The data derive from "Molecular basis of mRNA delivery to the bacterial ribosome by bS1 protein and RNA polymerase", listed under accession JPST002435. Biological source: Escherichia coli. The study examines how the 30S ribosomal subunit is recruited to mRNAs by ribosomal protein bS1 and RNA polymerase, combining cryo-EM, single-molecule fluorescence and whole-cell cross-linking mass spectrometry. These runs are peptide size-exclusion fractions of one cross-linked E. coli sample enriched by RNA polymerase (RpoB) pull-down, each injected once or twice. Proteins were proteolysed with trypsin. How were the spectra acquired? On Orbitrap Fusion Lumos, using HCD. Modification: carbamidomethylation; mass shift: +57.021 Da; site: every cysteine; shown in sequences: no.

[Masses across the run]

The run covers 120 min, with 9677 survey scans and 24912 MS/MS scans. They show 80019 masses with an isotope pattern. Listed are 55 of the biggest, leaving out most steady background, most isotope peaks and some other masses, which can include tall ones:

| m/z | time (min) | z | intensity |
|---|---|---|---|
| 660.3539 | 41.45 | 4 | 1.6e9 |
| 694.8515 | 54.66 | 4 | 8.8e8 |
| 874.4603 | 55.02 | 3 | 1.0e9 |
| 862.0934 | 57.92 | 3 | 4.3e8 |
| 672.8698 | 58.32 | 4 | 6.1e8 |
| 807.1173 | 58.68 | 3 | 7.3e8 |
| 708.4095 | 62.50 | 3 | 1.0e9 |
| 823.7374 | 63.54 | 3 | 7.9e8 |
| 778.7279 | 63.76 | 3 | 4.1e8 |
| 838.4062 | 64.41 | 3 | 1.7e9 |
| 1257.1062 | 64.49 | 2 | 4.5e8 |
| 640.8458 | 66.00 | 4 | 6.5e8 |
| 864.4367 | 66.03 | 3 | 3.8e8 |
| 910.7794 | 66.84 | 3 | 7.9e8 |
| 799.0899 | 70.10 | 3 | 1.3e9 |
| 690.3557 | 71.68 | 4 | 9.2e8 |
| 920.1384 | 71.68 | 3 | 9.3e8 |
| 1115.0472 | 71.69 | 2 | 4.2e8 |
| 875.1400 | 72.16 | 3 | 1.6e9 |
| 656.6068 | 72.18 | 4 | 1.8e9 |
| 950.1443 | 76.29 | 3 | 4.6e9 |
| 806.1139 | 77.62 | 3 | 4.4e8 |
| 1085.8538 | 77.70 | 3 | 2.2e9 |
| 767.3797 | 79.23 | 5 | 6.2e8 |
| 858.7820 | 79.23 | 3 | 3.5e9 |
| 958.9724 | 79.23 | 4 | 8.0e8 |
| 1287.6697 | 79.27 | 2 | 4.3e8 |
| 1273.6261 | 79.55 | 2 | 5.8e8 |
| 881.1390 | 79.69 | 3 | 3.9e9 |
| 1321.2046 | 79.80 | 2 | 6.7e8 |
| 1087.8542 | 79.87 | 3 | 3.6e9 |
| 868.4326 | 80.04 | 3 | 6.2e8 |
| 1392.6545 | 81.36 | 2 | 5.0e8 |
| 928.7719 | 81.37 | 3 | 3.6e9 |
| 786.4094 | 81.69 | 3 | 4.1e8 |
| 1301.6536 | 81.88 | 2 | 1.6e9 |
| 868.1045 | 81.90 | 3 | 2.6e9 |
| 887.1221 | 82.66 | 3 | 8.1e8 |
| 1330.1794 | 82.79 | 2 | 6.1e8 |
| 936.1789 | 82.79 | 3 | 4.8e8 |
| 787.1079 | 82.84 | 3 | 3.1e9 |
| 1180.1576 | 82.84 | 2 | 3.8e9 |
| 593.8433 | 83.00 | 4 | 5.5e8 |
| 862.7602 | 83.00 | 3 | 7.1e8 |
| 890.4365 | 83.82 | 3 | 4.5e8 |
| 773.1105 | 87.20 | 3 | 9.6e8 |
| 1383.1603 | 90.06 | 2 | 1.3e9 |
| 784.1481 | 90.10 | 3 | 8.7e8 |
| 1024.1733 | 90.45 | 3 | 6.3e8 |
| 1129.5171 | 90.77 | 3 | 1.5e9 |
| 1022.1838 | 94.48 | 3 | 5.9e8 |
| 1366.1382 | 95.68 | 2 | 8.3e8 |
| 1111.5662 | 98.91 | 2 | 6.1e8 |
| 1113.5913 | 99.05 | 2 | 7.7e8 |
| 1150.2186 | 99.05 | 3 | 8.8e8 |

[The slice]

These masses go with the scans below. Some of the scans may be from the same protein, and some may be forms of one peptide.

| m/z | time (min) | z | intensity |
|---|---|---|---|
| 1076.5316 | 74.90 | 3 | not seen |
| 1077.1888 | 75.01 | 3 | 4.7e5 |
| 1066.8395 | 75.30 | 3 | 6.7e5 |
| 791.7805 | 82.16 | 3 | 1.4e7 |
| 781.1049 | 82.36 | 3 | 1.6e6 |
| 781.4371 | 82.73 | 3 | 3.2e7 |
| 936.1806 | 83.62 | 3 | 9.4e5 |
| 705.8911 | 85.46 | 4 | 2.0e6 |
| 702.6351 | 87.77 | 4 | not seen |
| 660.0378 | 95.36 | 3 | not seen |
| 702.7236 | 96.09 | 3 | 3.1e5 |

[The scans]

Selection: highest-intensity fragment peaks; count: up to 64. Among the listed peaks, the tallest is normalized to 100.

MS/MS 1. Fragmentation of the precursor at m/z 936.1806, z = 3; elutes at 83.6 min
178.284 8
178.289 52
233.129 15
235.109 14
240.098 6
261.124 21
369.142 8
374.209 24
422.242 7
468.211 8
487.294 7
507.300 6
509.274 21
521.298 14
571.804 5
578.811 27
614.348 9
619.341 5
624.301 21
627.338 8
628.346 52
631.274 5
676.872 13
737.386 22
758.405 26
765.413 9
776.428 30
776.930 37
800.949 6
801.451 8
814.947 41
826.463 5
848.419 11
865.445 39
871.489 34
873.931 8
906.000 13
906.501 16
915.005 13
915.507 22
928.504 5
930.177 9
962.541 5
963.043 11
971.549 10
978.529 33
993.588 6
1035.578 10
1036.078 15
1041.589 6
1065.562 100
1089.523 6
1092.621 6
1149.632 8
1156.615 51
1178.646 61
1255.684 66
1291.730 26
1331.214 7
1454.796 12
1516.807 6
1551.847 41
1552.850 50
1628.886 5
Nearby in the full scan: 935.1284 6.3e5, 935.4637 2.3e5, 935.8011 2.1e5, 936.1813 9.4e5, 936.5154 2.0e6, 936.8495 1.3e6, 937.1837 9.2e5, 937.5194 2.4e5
Call: DFGKRPQVLDVPYLLSIQLDSFQK
Reliability: 99%
Close rivals: n/a
Peak identities:
m/z 422.242: y3 +FQK
m/z 509.274: y4 +S
m/z 624.301: y5 +D
m/z 737.386: y6 +L
m/z 865.445: y7 +Q
m/z 978.529: y8 +I
m/z 1065.562: y9 +S
m/z 1178.646: y10 +L
m/z 1291.730: y11 +L
m/z 1454.796: y12 +Y
m/z 1551.847: y13 +P
m/z 776.428: y13^2+
m/z 928.504: b8
m/z 1041.589: b9 +L
m/z 521.298: b9^2+
m/z 1156.615: b10 +D
m/z 578.811: b10^2+
m/z 1255.684: b11 +V
m/z 628.346: b11^2+
m/z 676.872: b12^2+ +P
m/z 758.405: b13^2+ +Y
m/z 1628.886: b14 +L
m/z 814.947: b14^2+
m/z 871.489: b15^2+ +L
m/z 915.005: b16^2+ +S
m/z 971.549: b17^2+ +I
m/z 1035.578: b18^2+ +Q
m/z 1149.632: b20^2+ +LD
m/z 848.419: y7-NH3
m/z 619.341: b11-H2O^2+
m/z 906.000: b16-H2O^2+
m/z 962.541: b17-H2O^2+
m/z 963.043: b17-NH3^2+
m/z 235.109: a2
m/z 930.177: p-H2O^3+
m/z 233.129: int PY-CO
m/z 261.124: int PY
m/z 374.209: int PYL
m/z 487.294: int PYLL
m/z 776.930: y13^2+ iso1
m/z 906.501: b16-H2O^2+ iso1
m/z 915.507: b16^2+ iso1
m/z 1036.078: b18^2+ iso1
m/z 1552.850: y13 iso1

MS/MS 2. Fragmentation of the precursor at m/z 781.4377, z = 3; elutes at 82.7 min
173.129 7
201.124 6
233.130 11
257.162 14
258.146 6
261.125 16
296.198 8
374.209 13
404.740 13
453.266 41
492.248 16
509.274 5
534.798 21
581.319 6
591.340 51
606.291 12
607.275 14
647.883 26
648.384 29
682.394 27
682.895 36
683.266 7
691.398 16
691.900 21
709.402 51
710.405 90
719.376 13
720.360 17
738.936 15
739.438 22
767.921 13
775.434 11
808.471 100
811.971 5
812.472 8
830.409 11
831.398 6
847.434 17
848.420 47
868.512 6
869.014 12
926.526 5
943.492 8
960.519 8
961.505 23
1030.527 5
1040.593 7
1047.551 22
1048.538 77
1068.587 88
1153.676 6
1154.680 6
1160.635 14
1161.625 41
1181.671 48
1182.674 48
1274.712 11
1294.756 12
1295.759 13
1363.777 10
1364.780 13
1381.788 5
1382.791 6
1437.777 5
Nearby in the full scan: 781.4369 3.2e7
Call: unknown

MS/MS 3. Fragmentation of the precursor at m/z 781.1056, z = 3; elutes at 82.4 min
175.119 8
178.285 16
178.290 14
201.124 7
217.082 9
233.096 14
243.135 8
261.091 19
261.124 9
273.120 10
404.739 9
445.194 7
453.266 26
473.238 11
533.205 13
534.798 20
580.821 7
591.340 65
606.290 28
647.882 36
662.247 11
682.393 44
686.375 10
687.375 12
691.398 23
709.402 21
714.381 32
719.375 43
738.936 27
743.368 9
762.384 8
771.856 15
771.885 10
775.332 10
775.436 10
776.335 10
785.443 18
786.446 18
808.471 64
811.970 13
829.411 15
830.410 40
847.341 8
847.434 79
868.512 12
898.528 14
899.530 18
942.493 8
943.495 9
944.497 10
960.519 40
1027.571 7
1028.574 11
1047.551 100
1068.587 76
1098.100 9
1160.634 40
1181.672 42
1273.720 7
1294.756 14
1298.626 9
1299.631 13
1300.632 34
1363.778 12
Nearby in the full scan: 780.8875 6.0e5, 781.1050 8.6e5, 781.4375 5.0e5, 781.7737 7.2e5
Call: RPQVLDVPYLLSIQLD[-18.0106]SFQK
Reliability: 45%
Close rivals: RPQVLDVPYLLSIQLDS[-18.0106]FQK (prob. 40%); none of these (prob. 15%)
Peak identities, taking the likeliest candidate:
m/z 606.290: y5
m/z 719.375: y6 +L
m/z 847.434: y7 +Q
m/z 960.519: y8 +I
m/z 1047.551: y9 +S
m/z 1160.634: y10 +L
m/z 580.821: y10^2+
m/z 1273.720: y11 +L
m/z 709.402: b6
m/z 808.471: b7 +V
m/z 404.739: b7^2+
m/z 453.266: b8^2+ +P
m/z 1068.587: b9 +Y
m/z 534.798: b9^2+
m/z 1181.672: b10 +L
m/z 591.340: b10^2+
m/z 1294.756: b11 +L
m/z 647.882: b11^2+
m/z 691.398: b12^2+ +S
m/z 811.970: b14^2+ +IQ
m/z 868.512: b15^2+ +L
m/z 1098.100: b19^2+
m/z 830.410: y7-NH3
m/z 943.495: y8-NH3
m/z 1363.778: b12-H2O
m/z 682.393: b12-H2O^2+
m/z 738.936: b13-H2O^2+
m/z 775.436: p-NH3^3+
m/z 201.124: int LS
m/z 261.124: int PY
m/z 944.497: y8-NH3 iso1

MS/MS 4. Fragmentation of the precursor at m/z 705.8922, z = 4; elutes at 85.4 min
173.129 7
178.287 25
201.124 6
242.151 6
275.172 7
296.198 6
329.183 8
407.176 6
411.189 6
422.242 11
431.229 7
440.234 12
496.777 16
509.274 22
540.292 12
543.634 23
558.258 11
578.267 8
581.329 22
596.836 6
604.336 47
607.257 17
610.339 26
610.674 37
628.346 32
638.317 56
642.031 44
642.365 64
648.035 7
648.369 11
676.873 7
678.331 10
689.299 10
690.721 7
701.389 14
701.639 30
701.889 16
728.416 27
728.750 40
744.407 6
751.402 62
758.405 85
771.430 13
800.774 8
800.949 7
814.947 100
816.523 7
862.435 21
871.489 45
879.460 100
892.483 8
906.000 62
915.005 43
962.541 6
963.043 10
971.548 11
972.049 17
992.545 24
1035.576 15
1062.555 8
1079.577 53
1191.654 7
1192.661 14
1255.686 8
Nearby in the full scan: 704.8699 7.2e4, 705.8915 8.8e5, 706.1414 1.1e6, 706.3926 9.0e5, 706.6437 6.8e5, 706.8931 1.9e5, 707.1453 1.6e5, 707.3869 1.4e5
Call: no confident match

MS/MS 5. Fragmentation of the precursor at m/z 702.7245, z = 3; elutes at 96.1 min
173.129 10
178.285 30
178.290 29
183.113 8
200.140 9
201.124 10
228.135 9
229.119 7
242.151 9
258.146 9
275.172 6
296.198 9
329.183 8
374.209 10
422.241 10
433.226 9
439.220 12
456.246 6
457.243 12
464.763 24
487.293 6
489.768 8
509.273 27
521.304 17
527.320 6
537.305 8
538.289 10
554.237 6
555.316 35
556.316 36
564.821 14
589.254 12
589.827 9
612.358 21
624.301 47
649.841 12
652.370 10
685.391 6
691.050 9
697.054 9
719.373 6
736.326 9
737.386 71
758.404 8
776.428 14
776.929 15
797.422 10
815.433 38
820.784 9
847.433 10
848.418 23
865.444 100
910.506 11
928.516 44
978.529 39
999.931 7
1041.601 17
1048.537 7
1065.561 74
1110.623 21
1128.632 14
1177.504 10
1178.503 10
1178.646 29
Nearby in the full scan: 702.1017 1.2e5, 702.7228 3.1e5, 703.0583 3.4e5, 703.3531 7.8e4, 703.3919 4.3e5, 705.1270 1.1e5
Compared with scan 1, this peptide measures about 700.37 Da lighter. Recurring here: scan 1's y4, y5, y6, y7, y8, y9, y10 and y13^2+. Shifted by that mass: scan 1's b8 to 228.135 (b2 here), b10 to 456.246 (b4 here), b11 to 555.316 (b5 here), b14 to 928.516 (b8 here).
Call: QVLDVPYLLSIQLDSFQK
Reliability: 99%
Close rivals: n/a
Peak identities:
m/z 275.172: y2 +QK
m/z 422.241: y3 +F
m/z 509.273: y4 +S
m/z 624.301: y5 +D
m/z 737.386: y6 +L
m/z 865.444: y7 +Q
m/z 433.226: y7^2+
m/z 978.529: y8 +I
m/z 489.768: y8^2+
m/z 1065.561: y9 +S
m/z 1178.646: y10 +L
m/z 589.827: y10^2+
m/z 776.428: y13^2+ +PYL
m/z 228.135: b2 +QV
m/z 456.246: b4 +LD
m/z 555.316: b5 +V
m/z 652.370: b6 +P
m/z 815.433: b7 +Y
m/z 928.516: b8 +L
m/z 1041.601: b9 +L
m/z 1128.632: b10 +S
m/z 258.146: y2-NH3
m/z 719.373: y6-H2O
m/z 847.433: y7-H2O
m/z 848.418: y7-NH3
m/z 1048.537: y9-NH3
m/z 439.220: b4-NH3
m/z 537.305: b5-H2O
m/z 538.289: b5-NH3
m/z 797.422: b7-H2O
m/z 910.506: b8-H2O
m/z 1110.623: b10-H2O
m/z 200.140: a2
m/z 527.320: a5
m/z 697.054: p-NH3^3+
m/z 173.129: int LS-CO
m/z 183.113: int LS-H2O
m/z 201.124: int LS
m/z 229.119: int LD
m/z 242.151: int IQ
m/z 329.183: int SIQ
m/z 374.209: int PYL
m/z 487.293: int PYLL
m/z 776.929: y13^2+ iso1

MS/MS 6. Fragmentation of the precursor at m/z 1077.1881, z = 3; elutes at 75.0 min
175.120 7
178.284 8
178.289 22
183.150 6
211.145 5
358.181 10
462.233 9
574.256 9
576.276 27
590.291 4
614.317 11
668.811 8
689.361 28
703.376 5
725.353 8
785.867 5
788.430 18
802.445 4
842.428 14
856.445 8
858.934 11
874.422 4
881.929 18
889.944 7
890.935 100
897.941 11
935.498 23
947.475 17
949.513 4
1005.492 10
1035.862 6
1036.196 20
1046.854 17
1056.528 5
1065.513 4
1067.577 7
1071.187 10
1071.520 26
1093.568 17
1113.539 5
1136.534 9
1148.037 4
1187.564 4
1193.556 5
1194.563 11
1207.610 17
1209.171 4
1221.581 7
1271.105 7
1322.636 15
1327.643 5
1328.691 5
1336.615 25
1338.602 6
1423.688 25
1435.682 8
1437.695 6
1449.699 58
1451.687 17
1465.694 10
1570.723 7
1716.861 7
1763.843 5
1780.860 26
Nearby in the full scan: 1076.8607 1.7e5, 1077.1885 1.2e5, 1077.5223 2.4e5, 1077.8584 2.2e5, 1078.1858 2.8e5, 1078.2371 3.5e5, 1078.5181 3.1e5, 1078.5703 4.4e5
Call: DIKEQEVYMGE[+14.0157]IPLM[+15.9949]TDNGTFVINGTER
Reliability: 90%
Close rivals: n/a
Peak identities:
m/z 175.120: y1 +R
m/z 462.233: y4 +GTE
m/z 576.276: y5 +N
m/z 689.361: y6 +I
m/z 788.430: y7 +V
m/z 935.498: y8 +F
m/z 1093.568: y10 +GT
m/z 1207.610: y11 +N
m/z 1322.636: y12 +D
m/z 1423.688: y13 +T
m/z 1570.723: y14 +M[+15.9949]
m/z 785.867: y14^2+
m/z 1780.860: y16 +PL
m/z 890.935: y16^2+
m/z 947.475: y17^2+ +I
m/z 1194.563: y21^2+
m/z 614.317: b5
m/z 842.428: b7 +EV
m/z 1005.492: b8 +Y
m/z 1136.534: b9 +M
m/z 1193.556: b10 +G
m/z 1336.615: b11 +E[+14.0157]
m/z 668.811: b11^2+
m/z 1449.699: b12 +I
m/z 725.353: b12^2+
m/z 1148.037: b20^2+
m/z 1271.105: b22^2+ +FV
m/z 1327.643: b23^2+ +I
m/z 1716.861: y16-CH4SO
m/z 1763.843: y16-NH3
m/z 858.934: y16-CH4SO^2+
m/z 881.929: y16-H2O^2+
m/z 1071.187: p-H2O^3+
m/z 1071.520: p-NH3^3+
m/z 183.150: int IP-CO
m/z 211.145: int IP
m/z 358.181: int PLM[+15.9949]
m/z 574.256: int PLM[+15.9949]TD

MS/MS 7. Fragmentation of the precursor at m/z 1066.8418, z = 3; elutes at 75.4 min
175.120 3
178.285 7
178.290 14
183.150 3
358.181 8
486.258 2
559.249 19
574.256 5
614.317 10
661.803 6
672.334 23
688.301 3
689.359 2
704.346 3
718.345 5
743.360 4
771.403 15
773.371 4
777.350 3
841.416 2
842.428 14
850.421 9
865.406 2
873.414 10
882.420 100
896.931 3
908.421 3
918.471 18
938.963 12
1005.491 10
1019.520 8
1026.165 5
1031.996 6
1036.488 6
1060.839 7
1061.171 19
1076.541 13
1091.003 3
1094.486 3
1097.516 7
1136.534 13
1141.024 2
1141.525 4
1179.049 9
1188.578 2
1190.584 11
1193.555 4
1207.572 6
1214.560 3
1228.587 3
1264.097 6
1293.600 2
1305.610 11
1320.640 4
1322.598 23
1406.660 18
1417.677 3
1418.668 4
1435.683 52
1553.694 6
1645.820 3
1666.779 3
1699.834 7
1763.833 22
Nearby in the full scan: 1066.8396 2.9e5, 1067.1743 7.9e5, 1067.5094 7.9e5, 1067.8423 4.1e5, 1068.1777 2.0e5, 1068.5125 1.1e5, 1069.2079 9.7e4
Against scan 6, this peptide measures about 31.04 Da lighter. Shared peaks include scan 6's b5, b7, b8, b9, b10 and y1. Shifted by that mass, divided by the ion's charge: scan 6's y21^2+ to 1179.049.
Call: DIKEQEVYMGEIPLM[+15.9949]TDNGTFVIN[-17.0265]GTER
Reliability: 70%
Close rivals: none of these (prob. 30%)
Peak identities:
m/z 175.120: y1 +R
m/z 559.249: y5
m/z 672.334: y6 +I
m/z 771.403: y7 +V
m/z 918.471: y8 +F
m/z 1019.520: y9 +T
m/z 1076.541: y10 +G
m/z 1190.584: y11 +N
m/z 1305.610: y12 +D
m/z 1406.660: y13 +T
m/z 1553.694: y14 +M[+15.9949]
m/z 777.350: y14^2+
m/z 1666.779: y15 +L
m/z 1763.833: y16 +P
m/z 882.420: y16^2+
m/z 938.963: y17^2+ +I
m/z 1031.996: y19^2+ +GE
m/z 1097.516: y20^2+ +M
m/z 1179.049: y21^2+ +Y
m/z 1228.587: y22^2+ +V
m/z 486.258: b4
m/z 614.317: b5 +Q
m/z 743.360: b6 +E
m/z 842.428: b7 +V
m/z 1005.491: b8 +Y
m/z 1136.534: b9 +M
m/z 1193.555: b10 +G
m/z 1322.598: b11 +E
m/z 661.803: b11^2+
m/z 1435.683: b12 +I
m/z 718.345: b12^2+
m/z 1645.820: b14 +PL
m/z 896.931: b15^2+ +M[+15.9949]
m/z 1141.024: b20^2+
m/z 1214.560: b21^2+ +F
m/z 1264.097: b22^2+ +V
m/z 1320.640: b23^2+ +I
m/z 1699.834: y16-CH4SO
m/z 850.421: y16-CH4SO^2+
m/z 873.414: y16-H2O^2+
m/z 1417.677: b12-H2O
m/z 1418.668: b12-NH3
m/z 1060.839: p-H2O^3+
m/z 1061.171: p-NH3^3+
m/z 358.181: int PLM[+15.9949]
m/z 574.256: int PLM[+15.9949]TD
m/z 688.301: int PLM[+15.9949]TDN
m/z 1141.525: b20^2+ iso1

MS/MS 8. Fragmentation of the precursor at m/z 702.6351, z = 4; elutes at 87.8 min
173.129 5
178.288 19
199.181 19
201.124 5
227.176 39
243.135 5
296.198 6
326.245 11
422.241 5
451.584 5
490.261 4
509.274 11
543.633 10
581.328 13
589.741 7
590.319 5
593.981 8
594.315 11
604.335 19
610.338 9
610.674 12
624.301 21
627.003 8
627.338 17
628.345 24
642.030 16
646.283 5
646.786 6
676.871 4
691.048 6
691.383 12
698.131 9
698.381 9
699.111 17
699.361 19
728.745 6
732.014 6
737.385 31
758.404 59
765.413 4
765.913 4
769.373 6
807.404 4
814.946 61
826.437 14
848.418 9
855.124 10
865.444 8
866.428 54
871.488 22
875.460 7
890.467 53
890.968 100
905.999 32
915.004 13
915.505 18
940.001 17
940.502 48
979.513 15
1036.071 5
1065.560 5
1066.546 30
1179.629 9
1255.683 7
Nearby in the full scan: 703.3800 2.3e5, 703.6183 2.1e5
Relative to scan 1, the neutral mass is about 0.99 Da heavier. Recurring here: scan 1's b13^2+, b14^2+, b15^2+, b16^2+, y3, y4, y5 and y6. Moved by the same mass, divided by the ion's charge: scan 1's b18^2+ to 1036.071, y7 to 866.428, y8 to 979.513, y9 to 1066.546, y10 to 1179.629.
Call: DFGKRPQVLDVPYLLSIQ[+0.9840]LDSFQK
Reliability: 98%
Close rivals: n/a
Peak identities:
m/z 422.241: y3 +FQK
m/z 509.274: y4 +S
m/z 624.301: y5 +D
m/z 737.385: y6 +L
m/z 866.428: y7 +Q[+0.9840]
m/z 979.513: y8 +I
m/z 490.261: y8^2+
m/z 1066.546: y9 +S
m/z 1179.629: y10 +L
m/z 590.319: y10^2+
m/z 940.502: y16^2+
m/z 1255.683: b11
m/z 628.345: b11^2+
m/z 676.871: b12^2+ +P
m/z 451.584: b12^3+
m/z 758.404: b13^2+ +Y
m/z 814.946: b14^2+ +L
m/z 543.633: b14^3+
m/z 871.488: b15^2+ +L
m/z 581.328: b15^3+
m/z 915.004: b16^2+ +S
m/z 610.338: b16^3+
m/z 1036.071: b18^2+ +IQ[+0.9840]
m/z 691.048: b18^3+
m/z 728.745: b19^3+ +L
m/z 848.418: y7-H2O
m/z 875.460: y15-NH3^2+
m/z 905.999: b16-H2O^2+
m/z 698.131: p-H2O^4+
m/z 698.381: p-NH3^4+
m/z 173.129: int LS-CO
m/z 199.181: int LL-CO
m/z 201.124: int LS
m/z 227.176: int LL
m/z 243.135: int IQ[+0.9840]
m/z 610.674: b16^3+ iso1
m/z 691.383: b18^3+ iso1
m/z 915.505: b16^2+ iso1

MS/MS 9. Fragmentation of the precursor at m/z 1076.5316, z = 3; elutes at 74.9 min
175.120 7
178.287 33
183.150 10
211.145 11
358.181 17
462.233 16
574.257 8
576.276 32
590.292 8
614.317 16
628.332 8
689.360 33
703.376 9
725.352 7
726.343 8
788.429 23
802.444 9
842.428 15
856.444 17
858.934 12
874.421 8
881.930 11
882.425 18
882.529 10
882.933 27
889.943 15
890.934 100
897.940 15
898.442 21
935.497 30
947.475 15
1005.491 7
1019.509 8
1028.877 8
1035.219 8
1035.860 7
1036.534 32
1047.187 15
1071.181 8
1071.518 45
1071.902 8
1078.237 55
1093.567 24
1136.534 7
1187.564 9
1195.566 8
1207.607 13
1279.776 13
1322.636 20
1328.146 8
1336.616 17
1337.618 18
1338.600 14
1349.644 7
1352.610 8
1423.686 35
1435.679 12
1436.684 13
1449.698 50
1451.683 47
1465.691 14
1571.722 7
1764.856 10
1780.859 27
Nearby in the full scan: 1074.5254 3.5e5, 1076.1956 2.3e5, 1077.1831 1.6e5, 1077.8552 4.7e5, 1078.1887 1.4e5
Call: unknown

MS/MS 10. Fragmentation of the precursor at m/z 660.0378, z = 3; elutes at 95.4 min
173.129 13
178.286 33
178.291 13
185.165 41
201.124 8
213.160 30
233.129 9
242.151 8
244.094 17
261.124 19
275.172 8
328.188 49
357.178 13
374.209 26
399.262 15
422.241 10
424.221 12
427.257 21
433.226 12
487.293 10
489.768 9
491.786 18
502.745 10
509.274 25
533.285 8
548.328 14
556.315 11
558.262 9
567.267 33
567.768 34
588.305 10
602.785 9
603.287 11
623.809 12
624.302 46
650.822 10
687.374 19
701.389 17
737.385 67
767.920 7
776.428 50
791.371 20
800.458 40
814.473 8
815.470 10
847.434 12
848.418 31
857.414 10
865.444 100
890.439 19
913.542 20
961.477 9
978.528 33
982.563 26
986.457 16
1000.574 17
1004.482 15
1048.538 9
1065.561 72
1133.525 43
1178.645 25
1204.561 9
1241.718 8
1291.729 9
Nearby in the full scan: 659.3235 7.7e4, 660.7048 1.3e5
Against scan 5, this peptide measures about 128.06 Da lighter. Shared peaks include that scan's y6, y7, y7^2+, y8, y8^2+, y9, y10 and y13^2+. Moved by the same mass: scan 5's b4 to 328.188 (b3 here), b5 to 427.257 (b4 here), b7 to 687.374 (b6 here), b8 to 800.458 (b7 here), b9 to 913.542 (b8 here).
Call: VLDVPYLLSIQLDSFQK
Reliability: 99%
Close rivals: n/a
Peak identities:
m/z 275.172: y2 +QK
m/z 422.241: y3 +F
m/z 509.274: y4 +S
m/z 624.302: y5 +D
m/z 737.385: y6 +L
m/z 865.444: y7 +Q
m/z 433.226: y7^2+
m/z 978.528: y8 +I
m/z 489.768: y8^2+
m/z 1065.561: y9 +S
m/z 533.285: y9^2+
m/z 1178.645: y10 +L
m/z 1291.729: y11 +L
m/z 776.428: y13^2+ +PY
m/z 213.160: b2 +VL
m/z 328.188: b3 +D
m/z 427.257: b4 +V
m/z 687.374: b6 +PY
m/z 800.458: b7 +L
m/z 913.542: b8 +L
m/z 1000.574: b9 +S
m/z 1241.718: b11 +IQ
m/z 847.434: y7-H2O
m/z 848.418: y7-NH3
m/z 424.221: y7-H2O^2+
m/z 1048.538: y9-NH3
m/z 767.920: y13-NH3^2+
m/z 982.563: b9-H2O
m/z 185.165: a2
m/z 399.262: a4
m/z 173.129: int LS-CO
m/z 201.124: int LS
m/z 233.129: int PY-CO
m/z 242.151: int IQ
m/z 261.124: int PY
m/z 357.178: int QLD
m/z 374.209: int PYL
m/z 487.293: int PYLL

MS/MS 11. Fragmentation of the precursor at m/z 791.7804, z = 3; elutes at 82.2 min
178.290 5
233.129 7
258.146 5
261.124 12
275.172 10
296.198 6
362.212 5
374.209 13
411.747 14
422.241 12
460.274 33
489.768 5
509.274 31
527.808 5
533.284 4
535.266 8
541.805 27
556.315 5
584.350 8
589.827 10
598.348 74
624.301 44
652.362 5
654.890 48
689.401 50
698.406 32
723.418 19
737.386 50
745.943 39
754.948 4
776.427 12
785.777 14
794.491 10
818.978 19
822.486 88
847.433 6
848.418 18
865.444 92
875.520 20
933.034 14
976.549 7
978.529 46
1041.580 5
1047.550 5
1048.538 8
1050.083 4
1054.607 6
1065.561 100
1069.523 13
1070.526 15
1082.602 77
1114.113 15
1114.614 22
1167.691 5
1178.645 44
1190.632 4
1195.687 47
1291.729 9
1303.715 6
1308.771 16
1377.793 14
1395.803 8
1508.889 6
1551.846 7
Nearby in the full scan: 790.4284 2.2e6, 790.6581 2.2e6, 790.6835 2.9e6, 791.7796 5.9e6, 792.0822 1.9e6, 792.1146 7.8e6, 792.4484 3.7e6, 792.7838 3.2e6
Call: unidentified

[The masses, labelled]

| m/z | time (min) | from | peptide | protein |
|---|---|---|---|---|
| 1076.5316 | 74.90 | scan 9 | unknown | - |
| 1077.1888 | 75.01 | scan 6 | DIKEQEVYMGE[+14.0157]IPLM[+15.9949]TDNGTFVINGTER | rpoB |
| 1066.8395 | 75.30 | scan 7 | DIKEQEVYMGEIPLM[+15.9949]TDNGTFVIN[-17.0265]GTER (uncertain) | rpoB, if the peptide is right |
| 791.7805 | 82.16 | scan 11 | unknown | - |
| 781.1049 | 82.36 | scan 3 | RPQVLDVPYLLSIQLD[-18.0106]SFQK (site uncertain) | rpoB |
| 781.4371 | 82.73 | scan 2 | unknown | - |
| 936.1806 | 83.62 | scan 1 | DFGKRPQVLDVPYLLSIQLDSFQK | rpoB |
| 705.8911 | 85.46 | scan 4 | unknown | - |
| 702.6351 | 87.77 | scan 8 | DFGKRPQVLDVPYLLSIQ[+0.9840]LDSFQK | rpoB |
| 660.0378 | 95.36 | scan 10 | VLDVPYLLSIQLDSFQK | rpoB |
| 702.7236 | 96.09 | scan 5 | QVLDVPYLLSIQLDSFQK | rpoB |

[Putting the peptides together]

- Scans 1, 3, 5, 6, 8 and 10: 5 peptides of DNA-directed RNA polymerase subunit beta (rpoB, P0A8V4). These scans cover residues 14-37 and 116-143 of its 1342 residues. Scan 7 may belong here too.